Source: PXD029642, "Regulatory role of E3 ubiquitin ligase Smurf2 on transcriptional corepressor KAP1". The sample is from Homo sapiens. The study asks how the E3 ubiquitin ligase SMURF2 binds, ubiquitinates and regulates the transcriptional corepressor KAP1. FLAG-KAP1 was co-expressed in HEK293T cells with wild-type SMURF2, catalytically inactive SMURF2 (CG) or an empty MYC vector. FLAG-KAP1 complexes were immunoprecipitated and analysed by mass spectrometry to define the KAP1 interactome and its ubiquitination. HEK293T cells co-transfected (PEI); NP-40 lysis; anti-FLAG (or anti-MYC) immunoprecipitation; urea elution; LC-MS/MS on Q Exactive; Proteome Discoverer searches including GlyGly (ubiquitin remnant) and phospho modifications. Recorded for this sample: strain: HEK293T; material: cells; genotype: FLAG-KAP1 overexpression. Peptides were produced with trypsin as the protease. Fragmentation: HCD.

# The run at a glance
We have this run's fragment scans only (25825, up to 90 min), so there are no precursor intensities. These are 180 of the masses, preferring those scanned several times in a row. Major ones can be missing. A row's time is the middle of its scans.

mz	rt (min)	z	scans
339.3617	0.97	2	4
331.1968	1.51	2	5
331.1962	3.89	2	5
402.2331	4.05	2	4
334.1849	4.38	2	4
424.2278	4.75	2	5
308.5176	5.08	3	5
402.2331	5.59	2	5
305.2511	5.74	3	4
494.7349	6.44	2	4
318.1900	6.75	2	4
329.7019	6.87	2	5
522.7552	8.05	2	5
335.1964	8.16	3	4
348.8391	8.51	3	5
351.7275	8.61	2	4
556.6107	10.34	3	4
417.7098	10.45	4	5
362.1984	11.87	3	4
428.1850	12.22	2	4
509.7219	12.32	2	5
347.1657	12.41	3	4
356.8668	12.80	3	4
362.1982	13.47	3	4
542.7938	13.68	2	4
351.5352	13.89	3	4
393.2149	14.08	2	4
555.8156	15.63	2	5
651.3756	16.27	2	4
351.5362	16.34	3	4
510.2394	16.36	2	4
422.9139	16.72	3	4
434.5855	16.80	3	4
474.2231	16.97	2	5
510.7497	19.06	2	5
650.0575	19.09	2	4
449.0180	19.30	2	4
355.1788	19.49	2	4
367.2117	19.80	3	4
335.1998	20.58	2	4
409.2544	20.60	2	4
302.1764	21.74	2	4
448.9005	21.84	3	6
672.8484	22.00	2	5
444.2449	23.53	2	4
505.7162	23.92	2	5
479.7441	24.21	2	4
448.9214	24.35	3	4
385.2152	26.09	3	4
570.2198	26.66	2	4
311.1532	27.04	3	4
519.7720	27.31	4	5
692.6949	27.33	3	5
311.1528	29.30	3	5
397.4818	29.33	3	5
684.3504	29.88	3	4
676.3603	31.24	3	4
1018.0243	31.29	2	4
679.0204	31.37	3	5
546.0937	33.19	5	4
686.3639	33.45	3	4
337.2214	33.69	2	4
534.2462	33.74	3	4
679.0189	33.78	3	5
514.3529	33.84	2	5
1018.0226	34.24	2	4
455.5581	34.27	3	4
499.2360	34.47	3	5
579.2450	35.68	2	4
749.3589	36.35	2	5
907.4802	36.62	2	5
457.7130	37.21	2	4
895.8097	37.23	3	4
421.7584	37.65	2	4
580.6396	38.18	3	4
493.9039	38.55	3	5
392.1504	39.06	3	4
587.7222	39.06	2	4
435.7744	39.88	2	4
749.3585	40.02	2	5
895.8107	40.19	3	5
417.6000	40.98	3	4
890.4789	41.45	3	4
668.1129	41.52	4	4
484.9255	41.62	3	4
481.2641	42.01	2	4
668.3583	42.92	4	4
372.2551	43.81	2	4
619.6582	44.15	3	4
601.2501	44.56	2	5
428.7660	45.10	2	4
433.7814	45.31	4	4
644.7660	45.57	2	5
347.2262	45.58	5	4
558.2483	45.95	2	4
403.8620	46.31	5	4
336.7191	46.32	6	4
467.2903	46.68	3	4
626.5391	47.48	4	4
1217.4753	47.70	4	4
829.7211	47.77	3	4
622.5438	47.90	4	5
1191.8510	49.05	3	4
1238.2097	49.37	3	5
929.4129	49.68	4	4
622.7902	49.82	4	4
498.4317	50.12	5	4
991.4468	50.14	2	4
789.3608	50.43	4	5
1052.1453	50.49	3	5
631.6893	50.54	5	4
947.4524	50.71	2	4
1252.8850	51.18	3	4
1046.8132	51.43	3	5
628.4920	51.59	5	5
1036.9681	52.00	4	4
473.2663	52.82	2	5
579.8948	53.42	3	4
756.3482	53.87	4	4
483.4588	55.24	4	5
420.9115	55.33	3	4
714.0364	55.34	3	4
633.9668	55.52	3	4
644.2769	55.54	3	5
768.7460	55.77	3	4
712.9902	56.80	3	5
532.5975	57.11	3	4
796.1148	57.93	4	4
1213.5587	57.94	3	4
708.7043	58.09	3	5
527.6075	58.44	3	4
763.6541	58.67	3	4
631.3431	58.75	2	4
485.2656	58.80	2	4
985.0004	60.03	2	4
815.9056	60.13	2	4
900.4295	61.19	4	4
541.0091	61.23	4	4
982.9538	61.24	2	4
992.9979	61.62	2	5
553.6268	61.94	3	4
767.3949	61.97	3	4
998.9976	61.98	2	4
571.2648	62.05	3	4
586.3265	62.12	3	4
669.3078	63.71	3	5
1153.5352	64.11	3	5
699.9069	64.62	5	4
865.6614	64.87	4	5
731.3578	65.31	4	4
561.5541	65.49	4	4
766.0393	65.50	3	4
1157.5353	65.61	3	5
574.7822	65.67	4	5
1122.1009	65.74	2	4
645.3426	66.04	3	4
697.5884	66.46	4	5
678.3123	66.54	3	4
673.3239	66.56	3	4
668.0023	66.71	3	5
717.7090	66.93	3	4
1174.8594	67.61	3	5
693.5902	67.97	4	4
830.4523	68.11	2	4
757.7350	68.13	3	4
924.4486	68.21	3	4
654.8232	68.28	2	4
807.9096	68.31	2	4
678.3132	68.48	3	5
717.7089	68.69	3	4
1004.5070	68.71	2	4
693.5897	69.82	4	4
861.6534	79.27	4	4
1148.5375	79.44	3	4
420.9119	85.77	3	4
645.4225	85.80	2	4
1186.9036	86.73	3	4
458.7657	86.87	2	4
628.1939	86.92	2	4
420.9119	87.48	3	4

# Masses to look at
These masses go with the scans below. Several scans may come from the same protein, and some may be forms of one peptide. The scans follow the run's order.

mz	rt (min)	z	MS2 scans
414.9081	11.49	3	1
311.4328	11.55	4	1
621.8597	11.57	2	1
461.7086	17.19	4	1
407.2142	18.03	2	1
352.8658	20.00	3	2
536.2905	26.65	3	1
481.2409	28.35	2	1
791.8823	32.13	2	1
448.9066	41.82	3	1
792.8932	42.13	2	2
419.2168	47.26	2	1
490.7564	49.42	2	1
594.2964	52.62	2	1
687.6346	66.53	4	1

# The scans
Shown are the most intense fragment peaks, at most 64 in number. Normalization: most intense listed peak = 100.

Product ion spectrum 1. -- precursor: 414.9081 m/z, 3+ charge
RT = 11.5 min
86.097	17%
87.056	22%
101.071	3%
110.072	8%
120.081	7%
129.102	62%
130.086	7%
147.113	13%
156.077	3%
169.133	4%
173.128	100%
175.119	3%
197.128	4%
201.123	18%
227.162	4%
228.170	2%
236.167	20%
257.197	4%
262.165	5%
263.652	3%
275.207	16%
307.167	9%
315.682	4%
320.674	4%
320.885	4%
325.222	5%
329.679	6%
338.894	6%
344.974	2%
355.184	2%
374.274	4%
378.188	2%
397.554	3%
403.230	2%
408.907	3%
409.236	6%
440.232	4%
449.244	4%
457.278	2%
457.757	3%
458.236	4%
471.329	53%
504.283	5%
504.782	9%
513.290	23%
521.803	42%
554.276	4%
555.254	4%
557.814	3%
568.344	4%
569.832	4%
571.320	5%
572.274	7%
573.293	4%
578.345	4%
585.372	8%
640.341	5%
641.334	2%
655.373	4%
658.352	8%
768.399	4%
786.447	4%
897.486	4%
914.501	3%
Candidate: SIKQNSNPVKK
Conf.: 90%
Source protein: Zinc finger protein 184 (ZNF184, Q99676)
Peak assignments:
- 86.10: imm(L/I)
- 87.06: imm(N)
- 101.07: imm(Q)
- 129.10: y1-H2O
- 130.09: y1-NH3
- 147.11: y1
- 169.13: int. PV-CO
- 173.13: a2
- 197.13: int. PV
- 201.12: b2
- 228.17: int. VK
- 236.17: y4²⁺
- 257.20: y2-H2O
- 275.21: y2
- 320.67: b6-H2O²⁺
- 325.22: int. PVK
- 329.68: b6²⁺
- 374.27: y3
- 378.19: b7-NH3²⁺
- 408.91: p-H2O³⁺
- 409.24: p-NH3³⁺
- 449.24: y8-NH3²⁺
- 457.28: b4
- 457.76: y8²⁺
- 458.24: int. KQNS
- 471.33: y4
- 513.29: y9-NH3²⁺
- 521.80: y9²⁺
- 568.34: y5-NH3
- 569.83: y10-NH3²⁺
- 571.32: b5
- 578.35: y10²⁺
- 585.37: y5
- 640.34: b6-H2O
- 655.37: y6-NH3
- 658.35: b6
- 786.45: y7
- 897.49: y8-NH3
- 914.50: y8

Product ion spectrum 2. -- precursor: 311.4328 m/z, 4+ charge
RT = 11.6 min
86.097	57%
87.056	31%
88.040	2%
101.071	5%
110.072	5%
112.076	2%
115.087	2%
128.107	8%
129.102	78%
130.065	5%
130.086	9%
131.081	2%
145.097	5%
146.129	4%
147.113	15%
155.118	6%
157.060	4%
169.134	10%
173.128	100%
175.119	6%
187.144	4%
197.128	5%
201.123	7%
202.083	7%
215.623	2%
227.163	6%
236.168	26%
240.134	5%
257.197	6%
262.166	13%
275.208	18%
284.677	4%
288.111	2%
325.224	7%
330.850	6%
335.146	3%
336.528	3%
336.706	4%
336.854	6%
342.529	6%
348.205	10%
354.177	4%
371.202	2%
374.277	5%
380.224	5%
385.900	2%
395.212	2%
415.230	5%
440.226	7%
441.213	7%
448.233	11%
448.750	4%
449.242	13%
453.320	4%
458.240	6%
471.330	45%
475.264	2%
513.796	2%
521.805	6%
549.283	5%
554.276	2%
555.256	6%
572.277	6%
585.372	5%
The same neutral mass as scan 1, in a different charge state and at about the same time. Shared peaks include that scan's b2, y1, y2, y3, y4, y4²⁺, y5 and y9²⁺.
Candidate: SIKQNSNPVKK
Conf.: 90%
Source protein: Zinc finger protein 184 (ZNF184, Q99676)
Peak assignments:
- 86.10: imm(L/I)
- 87.06: imm(N)
- 101.07: imm(Q)
- 129.10: y1-H2O
- 130.09: y1-NH3
- 147.11: y1
- 169.13: int. PV-CO
- 173.13: a2
- 197.13: int. PV
- 201.12: b2
- 202.08: int. NS
- 236.17: y4²⁺
- 257.20: y2-H2O
- 275.21: y2
- 284.68: y5-NH3²⁺
- 325.22: int. PVK
- 336.71: y6²⁺
- 348.21: y9³⁺
- 371.20: int. KQN
- 374.28: y3
- 385.90: y10³⁺
- 448.75: y8-H2O²⁺
- 449.24: y8-NH3²⁺
- 453.32: y4-H2O
- 458.24: int. KQNS
- 471.33: y4
- 521.81: y9²⁺
- 585.37: y5

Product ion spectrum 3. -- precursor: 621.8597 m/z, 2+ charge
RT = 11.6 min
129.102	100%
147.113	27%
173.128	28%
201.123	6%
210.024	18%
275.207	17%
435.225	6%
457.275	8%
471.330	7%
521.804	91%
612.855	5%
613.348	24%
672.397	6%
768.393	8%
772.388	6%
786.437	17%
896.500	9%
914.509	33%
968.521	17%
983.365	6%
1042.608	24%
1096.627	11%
The same neutral mass as scan 1, at another charge and at about the same time. Recurring here: scan 1's b2, b4, y1, y2, y4, y7, y8 and y9²⁺.
Candidate: SIKQNSNPVKK
Conf.: 99%
Source protein: Zinc finger protein 184 (ZNF184, Q99676)
Peak assignments:
- 129.10: y1-H2O
- 147.11: y1
- 173.13: a2
- 201.12: b2
- 275.21: y2
- 435.23: b8²⁺
- 457.28: b4
- 471.33: y4
- 521.80: y9²⁺
- 612.86: p-H2O²⁺
- 613.35: p-NH3²⁺
- 672.40: y6
- 772.39: b7
- 786.44: y7
- 896.50: y8-H2O
- 914.51: y8
- 968.52: b9
- 1042.61: y9
- 1096.63: b10

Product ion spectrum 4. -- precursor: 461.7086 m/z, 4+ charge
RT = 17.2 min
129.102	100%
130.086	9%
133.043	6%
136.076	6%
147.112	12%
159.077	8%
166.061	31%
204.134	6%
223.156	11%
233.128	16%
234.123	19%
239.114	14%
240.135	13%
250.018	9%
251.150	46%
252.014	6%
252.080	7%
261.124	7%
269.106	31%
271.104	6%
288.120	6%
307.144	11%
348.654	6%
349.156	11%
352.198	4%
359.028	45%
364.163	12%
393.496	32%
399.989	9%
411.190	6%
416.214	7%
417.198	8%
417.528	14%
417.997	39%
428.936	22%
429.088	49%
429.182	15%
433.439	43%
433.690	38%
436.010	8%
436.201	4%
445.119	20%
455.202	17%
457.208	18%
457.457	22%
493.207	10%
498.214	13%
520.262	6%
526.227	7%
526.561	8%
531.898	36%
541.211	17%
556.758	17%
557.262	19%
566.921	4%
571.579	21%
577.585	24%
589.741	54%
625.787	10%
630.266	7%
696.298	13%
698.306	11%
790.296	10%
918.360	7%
Candidate: IHTGEKPYQC(+57.02)HEC(+57.02)GK
Conf.: 99%
Source protein: Zinc finger protein 184 (ZNF184, Q99676)
Peak assignments:
- 129.10: y1-H2O
- 130.09: y1-NH3
- 133.04: imm(C(cam))
- 136.08: imm(Y)
- 147.11: y1
- 204.13: y2
- 223.16: a2
- 251.15: b2
- 288.12: int. TGE
- 352.20: b3
- 364.16: y3
- 393.50: y9³⁺
- 416.21: int. TGEK
- 433.44: y14⁴⁺
- 433.69: y14⁴⁺ iso1
- 457.21: p-H2O⁴⁺
- 457.46: p-NH3⁴⁺
- 493.21: y4
- 498.21: y12³⁺
- 531.90: y13³⁺
- 541.21: y8²⁺
- 577.59: y14³⁺
- 589.74: y9²⁺
- 630.27: y5
- 790.30: y6
- 918.36: y7

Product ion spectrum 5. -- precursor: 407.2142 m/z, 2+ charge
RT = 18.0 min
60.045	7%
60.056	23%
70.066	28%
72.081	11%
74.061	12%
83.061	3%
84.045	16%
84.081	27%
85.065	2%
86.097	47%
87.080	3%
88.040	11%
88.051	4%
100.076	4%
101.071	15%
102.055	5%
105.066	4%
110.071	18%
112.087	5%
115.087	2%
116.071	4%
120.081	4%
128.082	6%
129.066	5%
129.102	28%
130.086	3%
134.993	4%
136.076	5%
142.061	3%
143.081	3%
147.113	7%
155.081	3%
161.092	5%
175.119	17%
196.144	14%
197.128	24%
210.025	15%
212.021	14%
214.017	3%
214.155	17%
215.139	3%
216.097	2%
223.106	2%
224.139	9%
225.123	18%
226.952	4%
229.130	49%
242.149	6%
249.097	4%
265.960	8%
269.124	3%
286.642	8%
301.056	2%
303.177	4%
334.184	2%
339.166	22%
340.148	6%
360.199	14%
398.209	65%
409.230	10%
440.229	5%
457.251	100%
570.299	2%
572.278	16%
Candidate: QLDPGQR
Conf.: 99%
Source protein: Zinc finger protein 184 (ZNF184, Q99676)
Peak assignments:
- 70.07: imm(P)
- 84.05: imm(Q-NH3)
- 86.10: imm(L/I)
- 88.04: imm(D)
- 101.07: a1
- 112.09: imm(R-NH3)
- 155.08: int. PG
- 175.12: y1
- 214.16: a2
- 224.14: b2-H2O
- 225.12: b2-NH3
- 229.13: y4²⁺
- 242.15: b2
- 286.64: y5²⁺
- 303.18: y2
- 339.17: b3-H2O
- 340.15: b3-NH3
- 360.20: y3
- 398.21: p-H2O²⁺
- 440.23: y4-NH3
- 457.25: y4
- 572.28: y5

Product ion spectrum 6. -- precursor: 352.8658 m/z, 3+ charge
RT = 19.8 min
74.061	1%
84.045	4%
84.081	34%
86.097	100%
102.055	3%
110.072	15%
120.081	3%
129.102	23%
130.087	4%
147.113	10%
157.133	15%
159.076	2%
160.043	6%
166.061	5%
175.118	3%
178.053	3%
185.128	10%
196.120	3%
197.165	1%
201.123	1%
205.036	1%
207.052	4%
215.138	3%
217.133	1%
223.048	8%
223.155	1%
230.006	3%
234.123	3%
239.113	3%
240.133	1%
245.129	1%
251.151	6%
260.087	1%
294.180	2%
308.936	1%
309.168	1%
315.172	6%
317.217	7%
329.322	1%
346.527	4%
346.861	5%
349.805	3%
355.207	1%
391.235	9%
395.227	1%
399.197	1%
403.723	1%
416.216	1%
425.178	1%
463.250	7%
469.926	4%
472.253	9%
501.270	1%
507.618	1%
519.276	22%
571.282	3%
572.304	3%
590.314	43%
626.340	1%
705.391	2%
Candidate: IHTGEKPFK
Conf.: 50%
Next best: LHTGEKPFK (50%)
Mass alone cannot separate the I and L versions.
Source protein: Zinc finger protein 184 (ZNF184, Q99676) (or a close relative)
Peak assignments (top candidate):
- 74.06: y1²⁺
- 84.05: imm(E-H2O)
- 84.08: imm(K-NH3)
- 86.10: imm(L/I)
- 102.06: imm(E)
- 110.07: imm(H)
- 120.08: imm(F)
- 129.10: y1-H2O
- 130.09: y1-NH3
- 147.11: y1
- 159.08: int. TG
- 196.12: y3²⁺
- 217.13: int. PF-CO
- 223.16: a2
- 239.11: int. HT
- 245.13: int. PF
- 251.15: b2
- 294.18: y2
- 315.17: y8³⁺
- 346.86: p-H2O³⁺
- 391.24: y3
- 403.72: y7²⁺
- 416.22: int. TGEK
- 425.18: int. HTGE
- 463.25: y8-H2O²⁺
- 472.25: y8²⁺
- 705.39: y6

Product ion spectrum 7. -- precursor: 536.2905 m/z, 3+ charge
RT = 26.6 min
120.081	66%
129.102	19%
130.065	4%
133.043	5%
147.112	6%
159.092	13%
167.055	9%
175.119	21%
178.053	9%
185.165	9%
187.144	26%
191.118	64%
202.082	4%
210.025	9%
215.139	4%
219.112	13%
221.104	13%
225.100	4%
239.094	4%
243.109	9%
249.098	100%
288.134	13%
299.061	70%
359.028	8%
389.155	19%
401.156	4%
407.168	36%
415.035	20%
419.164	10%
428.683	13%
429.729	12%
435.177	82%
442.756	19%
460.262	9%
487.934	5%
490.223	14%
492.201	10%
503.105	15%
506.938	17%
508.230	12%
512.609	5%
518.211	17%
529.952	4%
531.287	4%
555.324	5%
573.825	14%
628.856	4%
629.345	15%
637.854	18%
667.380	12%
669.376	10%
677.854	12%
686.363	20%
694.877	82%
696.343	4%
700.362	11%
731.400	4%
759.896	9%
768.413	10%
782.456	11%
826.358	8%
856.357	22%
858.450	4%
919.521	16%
Candidate: AFNQNIHLTQHKR
Conf.: 99%
Source protein: Zinc finger protein 184 (ZNF184, Q99676)
Peak assignments:
- 120.08: imm(F)
- 175.12: y1
- 191.12: a2
- 219.11: b2
- 460.26: y7²⁺
- 512.61: y12³⁺
- 573.83: y9²⁺
- 628.86: y10-H2O²⁺
- 629.35: y10-NH3²⁺
- 637.85: y10²⁺
- 669.38: y5
- 686.36: y11-NH3²⁺
- 694.88: y11²⁺
- 759.90: y12-NH3²⁺
- 768.41: y12²⁺
- 782.46: y6
- 919.52: y7

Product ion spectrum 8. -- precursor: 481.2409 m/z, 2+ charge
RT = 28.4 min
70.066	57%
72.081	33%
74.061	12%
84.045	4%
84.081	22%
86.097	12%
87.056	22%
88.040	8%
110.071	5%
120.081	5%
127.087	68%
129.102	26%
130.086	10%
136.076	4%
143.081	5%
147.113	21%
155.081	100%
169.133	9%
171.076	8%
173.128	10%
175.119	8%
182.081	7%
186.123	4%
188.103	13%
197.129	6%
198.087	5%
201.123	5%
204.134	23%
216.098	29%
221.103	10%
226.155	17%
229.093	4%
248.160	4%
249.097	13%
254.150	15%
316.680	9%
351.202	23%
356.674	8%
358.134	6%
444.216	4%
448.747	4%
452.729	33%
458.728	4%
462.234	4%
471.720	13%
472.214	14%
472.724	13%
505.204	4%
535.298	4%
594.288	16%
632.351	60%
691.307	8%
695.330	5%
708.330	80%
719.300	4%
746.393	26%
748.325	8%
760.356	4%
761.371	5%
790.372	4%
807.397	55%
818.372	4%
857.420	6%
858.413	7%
Candidate: GPVNNEFGK
Conf.: 99%
Source protein: Zinc finger protein 184 (ZNF184, Q99676)
Peak assignments:
- 70.07: imm(P)
- 72.08: imm(V)
- 84.05: imm(E-H2O)
- 84.08: imm(K-NH3)
- 87.06: imm(N)
- 120.08: imm(F)
- 127.09: a2
- 129.10: y1-H2O
- 130.09: y1-NH3
- 147.11: y1
- 155.08: b2
- 169.13: int. PV-CO
- 186.12: y2-H2O
- 197.13: int. PV
- 204.13: y2
- 226.16: a3
- 229.09: int. NN
- 254.15: b3
- 351.20: y3
- 358.13: int. NNE
- 444.22: y8-NH3²⁺
- 452.73: y8²⁺
- 462.23: y4-H2O
- 472.72: p-NH3²⁺
- 505.20: int. NNEF
- 594.29: y5
- 691.31: y6-NH3
- 708.33: y6
- 790.37: y7-NH3
- 807.40: y7

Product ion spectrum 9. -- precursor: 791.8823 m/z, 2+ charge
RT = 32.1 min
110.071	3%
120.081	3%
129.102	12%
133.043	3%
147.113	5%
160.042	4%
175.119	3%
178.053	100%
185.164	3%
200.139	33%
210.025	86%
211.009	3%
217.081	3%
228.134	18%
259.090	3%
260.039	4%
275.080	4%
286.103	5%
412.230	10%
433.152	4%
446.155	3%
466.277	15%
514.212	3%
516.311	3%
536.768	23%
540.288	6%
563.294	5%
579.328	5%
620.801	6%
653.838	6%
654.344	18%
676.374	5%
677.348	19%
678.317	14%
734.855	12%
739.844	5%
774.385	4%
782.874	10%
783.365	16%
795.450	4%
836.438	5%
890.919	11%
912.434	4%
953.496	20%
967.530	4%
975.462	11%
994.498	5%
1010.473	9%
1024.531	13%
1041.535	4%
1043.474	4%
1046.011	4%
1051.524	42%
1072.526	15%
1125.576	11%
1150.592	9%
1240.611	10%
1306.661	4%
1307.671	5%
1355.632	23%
Candidate: NLDDTAYLHQHQK
Conf.: 99%
Source protein: Zinc finger protein 417 (ZNF417, Q8TAU3) (or a close relative)
Peak assignments:
- 110.07: imm(H)
- 129.10: y1-H2O
- 147.11: y1
- 200.14: a2
- 228.13: b2
- 412.23: y3
- 540.29: y4
- 563.29: y9²⁺
- 620.80: y10²⁺
- 677.35: y5
- 678.32: y11²⁺
- 734.86: y12²⁺
- 782.87: p-H2O²⁺
- 783.37: p-NH3²⁺
- 953.50: y7
- 1024.53: y8
- 1043.47: b9
- 1125.58: y9
- 1240.61: y10
- 1355.63: y11

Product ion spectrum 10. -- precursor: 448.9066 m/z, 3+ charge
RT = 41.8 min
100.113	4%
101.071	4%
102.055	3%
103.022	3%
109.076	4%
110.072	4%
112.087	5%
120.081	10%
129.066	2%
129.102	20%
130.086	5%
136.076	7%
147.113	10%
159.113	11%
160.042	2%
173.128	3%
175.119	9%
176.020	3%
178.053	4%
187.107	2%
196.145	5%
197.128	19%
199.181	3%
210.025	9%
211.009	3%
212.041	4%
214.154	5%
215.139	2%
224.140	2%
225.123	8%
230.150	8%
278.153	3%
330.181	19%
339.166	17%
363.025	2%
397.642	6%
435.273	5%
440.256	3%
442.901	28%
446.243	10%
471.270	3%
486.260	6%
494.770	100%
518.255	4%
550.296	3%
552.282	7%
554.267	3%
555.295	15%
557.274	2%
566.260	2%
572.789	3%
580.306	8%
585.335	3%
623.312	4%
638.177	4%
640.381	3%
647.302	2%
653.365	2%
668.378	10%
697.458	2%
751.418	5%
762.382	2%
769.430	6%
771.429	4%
Against scan 5, the neutral mass is about 531.28 Da heavier. Recurring here: scan 5's y1. Shifted by that mass, divided by the ion's charge: scan 5's y4²⁺ to 494.77 (y8²⁺ here), y5²⁺ to 552.28 (y9²⁺ here).
Candidate: QLDPGQRDLFR
Conf.: 99%
Source protein: Zinc finger protein 184 (ZNF184, Q99676)
Peak assignments:
- 101.07: a1
- 112.09: imm(R-NH3)
- 120.08: imm(F)
- 175.12: y1
- 214.15: a2
- 224.14: b2-H2O
- 225.12: b2-NH3
- 330.18: y8³⁺
- 339.17: b3-H2O
- 435.27: y3
- 442.90: p-H2O³⁺
- 446.24: y7²⁺
- 486.26: y8-NH3²⁺
- 494.77: y8²⁺
- 550.30: y4
- 552.28: y9²⁺
- 554.27: int. PGQRD

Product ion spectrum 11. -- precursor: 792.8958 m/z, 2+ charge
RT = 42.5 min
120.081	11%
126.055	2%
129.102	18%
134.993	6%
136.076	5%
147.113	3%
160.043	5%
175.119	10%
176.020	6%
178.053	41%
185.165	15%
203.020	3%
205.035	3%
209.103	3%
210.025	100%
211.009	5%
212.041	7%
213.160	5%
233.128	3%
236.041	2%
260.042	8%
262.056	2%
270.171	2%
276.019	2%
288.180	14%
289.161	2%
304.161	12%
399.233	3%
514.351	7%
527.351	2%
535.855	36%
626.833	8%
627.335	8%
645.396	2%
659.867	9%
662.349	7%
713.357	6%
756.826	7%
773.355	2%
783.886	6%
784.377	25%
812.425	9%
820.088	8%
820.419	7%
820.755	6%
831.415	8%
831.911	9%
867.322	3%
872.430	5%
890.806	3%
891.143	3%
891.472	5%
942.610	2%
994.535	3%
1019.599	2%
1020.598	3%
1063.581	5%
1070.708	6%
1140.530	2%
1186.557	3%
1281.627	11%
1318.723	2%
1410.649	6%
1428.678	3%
Candidate: RLEQGEVPWGEER
Conf.: 98%
Source protein: Zinc finger protein 337 (ZNF337, Q9Y3M9)
Peak assignments:
- 175.12: y1
- 304.16: y2
- 399.23: b3
- 713.36: b6
- 773.36: y6
- 783.89: p-H2O²⁺
- 784.38: p-NH3²⁺
- 812.43: b7
- 872.43: y7
- 891.47: b8-H2O
- 1186.56: y10
- 1281.63: b11
- 1410.65: b12
- 1428.68: y12

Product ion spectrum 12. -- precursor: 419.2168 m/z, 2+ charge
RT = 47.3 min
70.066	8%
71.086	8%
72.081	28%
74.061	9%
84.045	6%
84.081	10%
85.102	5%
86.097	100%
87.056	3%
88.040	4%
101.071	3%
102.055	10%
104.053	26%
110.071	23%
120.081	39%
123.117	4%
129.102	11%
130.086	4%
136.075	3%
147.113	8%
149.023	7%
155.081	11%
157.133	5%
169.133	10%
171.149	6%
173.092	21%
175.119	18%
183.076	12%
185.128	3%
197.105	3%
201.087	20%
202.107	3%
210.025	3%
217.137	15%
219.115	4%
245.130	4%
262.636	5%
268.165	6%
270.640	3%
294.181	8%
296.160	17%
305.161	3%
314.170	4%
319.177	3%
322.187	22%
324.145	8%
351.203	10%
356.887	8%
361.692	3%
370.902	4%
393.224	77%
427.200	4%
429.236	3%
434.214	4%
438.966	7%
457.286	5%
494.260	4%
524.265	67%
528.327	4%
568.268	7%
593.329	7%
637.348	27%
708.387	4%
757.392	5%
Candidate: EALMAFR
Conf.: 99%
Source protein: Zinc finger protein 169 (ZNF169, Q14929)
Peak assignments:
- 84.05: imm(E-H2O)
- 86.10: imm(L/I)
- 102.06: a1
- 104.05: imm(M)
- 120.08: imm(F)
- 157.13: int. AL-CO
- 173.09: a2
- 175.12: y1
- 183.08: b2-H2O
- 185.13: int. AL
- 201.09: b2
- 217.14: int. LM-CO
- 219.12: int. AF
- 245.13: int. LM
- 262.64: y4²⁺
- 296.16: b3-H2O
- 305.16: y2-NH3
- 314.17: b3
- 319.18: y5²⁺
- 322.19: y2
- 393.22: y3
- 427.20: b4-H2O
- 524.27: y4
- 637.35: y5
- 708.39: y6

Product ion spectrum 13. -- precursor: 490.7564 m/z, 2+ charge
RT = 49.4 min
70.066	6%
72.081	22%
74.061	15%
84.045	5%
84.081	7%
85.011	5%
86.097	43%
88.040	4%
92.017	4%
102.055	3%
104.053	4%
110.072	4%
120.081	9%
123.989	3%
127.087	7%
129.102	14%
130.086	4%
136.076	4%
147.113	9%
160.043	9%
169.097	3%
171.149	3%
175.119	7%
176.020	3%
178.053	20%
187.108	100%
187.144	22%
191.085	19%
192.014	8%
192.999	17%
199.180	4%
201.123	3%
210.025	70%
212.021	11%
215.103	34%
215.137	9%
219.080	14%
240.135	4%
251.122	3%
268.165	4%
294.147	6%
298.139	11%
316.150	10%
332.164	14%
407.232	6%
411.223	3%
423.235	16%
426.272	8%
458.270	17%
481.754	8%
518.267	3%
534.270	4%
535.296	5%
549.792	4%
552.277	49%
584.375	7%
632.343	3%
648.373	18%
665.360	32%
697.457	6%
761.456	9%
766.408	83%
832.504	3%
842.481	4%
Candidate: DVTLETFR
Conf.: 99%
Source protein: Zinc finger protein 101 (ZNF101, Q8IZC7)
Peak assignments:
- 72.08: imm(V)
- 74.06: imm(T)
- 84.05: imm(E-H2O)
- 86.10: imm(L/I)
- 88.04: a1
- 102.06: imm(E)
- 120.08: imm(F)
- 175.12: y1
- 187.11: a2
- 187.14: int. TL-CO
- 201.12: int. VT
- 215.10: b2
- 215.14: int. TL
- 298.14: b3-H2O
- 316.15: b3
- 411.22: b4-H2O
- 423.24: y3
- 481.75: p-H2O²⁺
- 534.27: y4-H2O
- 552.28: y4
- 665.36: y5
- 766.41: y6
Apparently also in the isolation window: M(+15.99)AILQIM(+15.99)K (2+, m/z 490.27): y1 147.11, b2 219.08, y2 294.15, b3 332.16, y3 407.23, y5 648.37, y6 761.46

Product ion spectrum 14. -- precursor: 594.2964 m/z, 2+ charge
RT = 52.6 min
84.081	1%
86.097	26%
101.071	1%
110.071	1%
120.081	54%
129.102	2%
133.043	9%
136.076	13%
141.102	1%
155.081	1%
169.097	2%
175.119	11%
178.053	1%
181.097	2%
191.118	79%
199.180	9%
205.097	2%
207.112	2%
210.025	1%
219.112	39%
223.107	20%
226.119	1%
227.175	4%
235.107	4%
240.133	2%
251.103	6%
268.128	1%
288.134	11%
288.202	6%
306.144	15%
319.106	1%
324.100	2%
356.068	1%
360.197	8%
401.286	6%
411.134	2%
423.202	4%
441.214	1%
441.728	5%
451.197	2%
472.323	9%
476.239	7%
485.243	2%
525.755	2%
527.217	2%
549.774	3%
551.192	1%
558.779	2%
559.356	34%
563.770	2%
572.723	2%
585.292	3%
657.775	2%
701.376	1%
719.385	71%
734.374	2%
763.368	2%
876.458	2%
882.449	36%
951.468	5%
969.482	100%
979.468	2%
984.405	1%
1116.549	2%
Candidate: AFSYC(+57.02)SALIR
Conf.: 99%
Source protein: Zinc finger protein 184 (ZNF184, Q99676)
Peak assignments:
- 86.10: imm(L/I)
- 120.08: imm(F)
- 133.04: imm(C(cam))
- 136.08: imm(Y)
- 175.12: y1
- 191.12: a2
- 199.18: int. LI-CO
- 207.11: int. FS-CO
- 219.11: b2
- 223.11: int. SY-CO
- 227.18: int. LI
- 235.11: int. FS
- 251.10: int. SY
- 288.13: b3-H2O
- 288.20: y2
- 306.14: b3
- 319.11: int. C(+57.02)SA
- 324.10: int. YC(+57.02)
- 360.20: y6²⁺
- 401.29: y3
- 411.13: int. SYC(+57.02)
- 441.73: y7²⁺
- 451.20: b4-H2O
- 472.32: y4
- 476.24: y8-H2O²⁺
- 485.24: y8²⁺
- 549.77: y9-H2O²⁺
- 558.78: y9²⁺
- 559.36: y5
- 585.29: p-H2O²⁺
- 701.38: y6-H2O
- 719.39: y6
- 882.45: y7
- 951.47: y8-H2O
- 969.48: y8
- 1116.55: y9

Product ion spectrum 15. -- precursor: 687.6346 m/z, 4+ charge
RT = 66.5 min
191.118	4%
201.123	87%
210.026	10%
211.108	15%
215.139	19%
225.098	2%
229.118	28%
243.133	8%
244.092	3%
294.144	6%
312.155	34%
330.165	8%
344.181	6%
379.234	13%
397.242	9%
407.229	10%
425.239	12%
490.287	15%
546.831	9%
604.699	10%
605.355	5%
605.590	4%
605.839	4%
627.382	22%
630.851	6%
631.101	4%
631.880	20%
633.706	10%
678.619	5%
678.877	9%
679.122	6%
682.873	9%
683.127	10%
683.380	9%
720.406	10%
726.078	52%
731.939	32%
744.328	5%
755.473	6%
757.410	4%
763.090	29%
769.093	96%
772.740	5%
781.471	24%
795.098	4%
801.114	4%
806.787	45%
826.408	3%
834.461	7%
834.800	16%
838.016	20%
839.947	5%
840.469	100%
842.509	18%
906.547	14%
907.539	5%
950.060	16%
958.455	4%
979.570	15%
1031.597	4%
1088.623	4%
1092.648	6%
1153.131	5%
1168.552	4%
Candidate: EVTLENYSHLVSLGILHSKPELIR
Conf.: 99%
Source protein: Zinc finger protein 337 (ZNF337, Q9Y3M9)
Peak assignments:
- 201.12: a2
- 211.11: b2-H2O
- 215.14: int. TL
- 225.10: int. SH
- 229.12: b2
- 243.13: int. LE
- 244.09: int. EN
- 312.16: b3-H2O
- 330.17: b3
- 344.18: int. TLE
- 425.24: b4-H2O
- 490.29: y8²⁺
- 546.83: y9²⁺
- 604.70: y16³⁺
- 627.38: y5
- 631.88: y11²⁺
- 633.71: y17³⁺
- 683.13: p-H2O⁴⁺
- 683.38: p-NH3⁴⁺
- 726.08: y19³⁺
- 731.94: y13²⁺
- 755.47: y6
- 769.09: y20³⁺
- 781.47: y14²⁺
- 806.79: y21³⁺
- 838.02: y15²⁺
- 840.47: y22³⁺
- 842.51: y7
- 906.55: y16²⁺
- 950.06: y17²⁺
- 979.57: y8
- 1031.60: y18²⁺
- 1088.62: y19²⁺
- 1092.65: y9
- 1153.13: y20²⁺
- 1168.55: b10-H2O

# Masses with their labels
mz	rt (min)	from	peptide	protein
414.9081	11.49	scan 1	SIKQNSNPVKK	ZNF184
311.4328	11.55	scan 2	SIKQNSNPVKK	ZNF184
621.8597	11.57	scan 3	SIKQNSNPVKK	ZNF184
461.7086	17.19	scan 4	IHTGEKPYQC(+57.02)HEC(+57.02)GK	ZNF184
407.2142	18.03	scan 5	QLDPGQR	ZNF184
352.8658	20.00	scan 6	IHTGEKPFK (I or L uncertain)	ZNF184 (or a close relative)
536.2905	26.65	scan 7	AFNQNIHLTQHKR	ZNF184
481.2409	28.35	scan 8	GPVNNEFGK	ZNF184
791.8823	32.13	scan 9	NLDDTAYLHQHQK	ZNF417 (or a close relative)
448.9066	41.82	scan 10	QLDPGQRDLFR	ZNF184
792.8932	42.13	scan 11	RLEQGEVPWGEER	ZNF337
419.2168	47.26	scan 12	EALMAFR	ZNF169
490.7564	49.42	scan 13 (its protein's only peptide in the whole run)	DVTLETFR	ZNF101 (rests on one peptide)
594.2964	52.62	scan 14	AFSYC(+57.02)SALIR	ZNF184
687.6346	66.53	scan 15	EVTLENYSHLVSLGILHSKPELIR	ZNF337

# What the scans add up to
- Scans 1, 2, 3, 4, 5, 6, 7, 8, 10 and 14: 8 peptides of Zinc finger protein 184 (ZNF184, Q99676). These scans cover residues 44-54, 177-185, 208-218, 230-239, 355-363, 551-565 and 594-606 of its 751 residues. 1 of the peptides could also come from a close relative.
- Scans 11 and 15: 2 peptides of Zinc finger protein 337 (ZNF337, Q9Y3M9). These scans cover residues 39-75 of its 751 residues.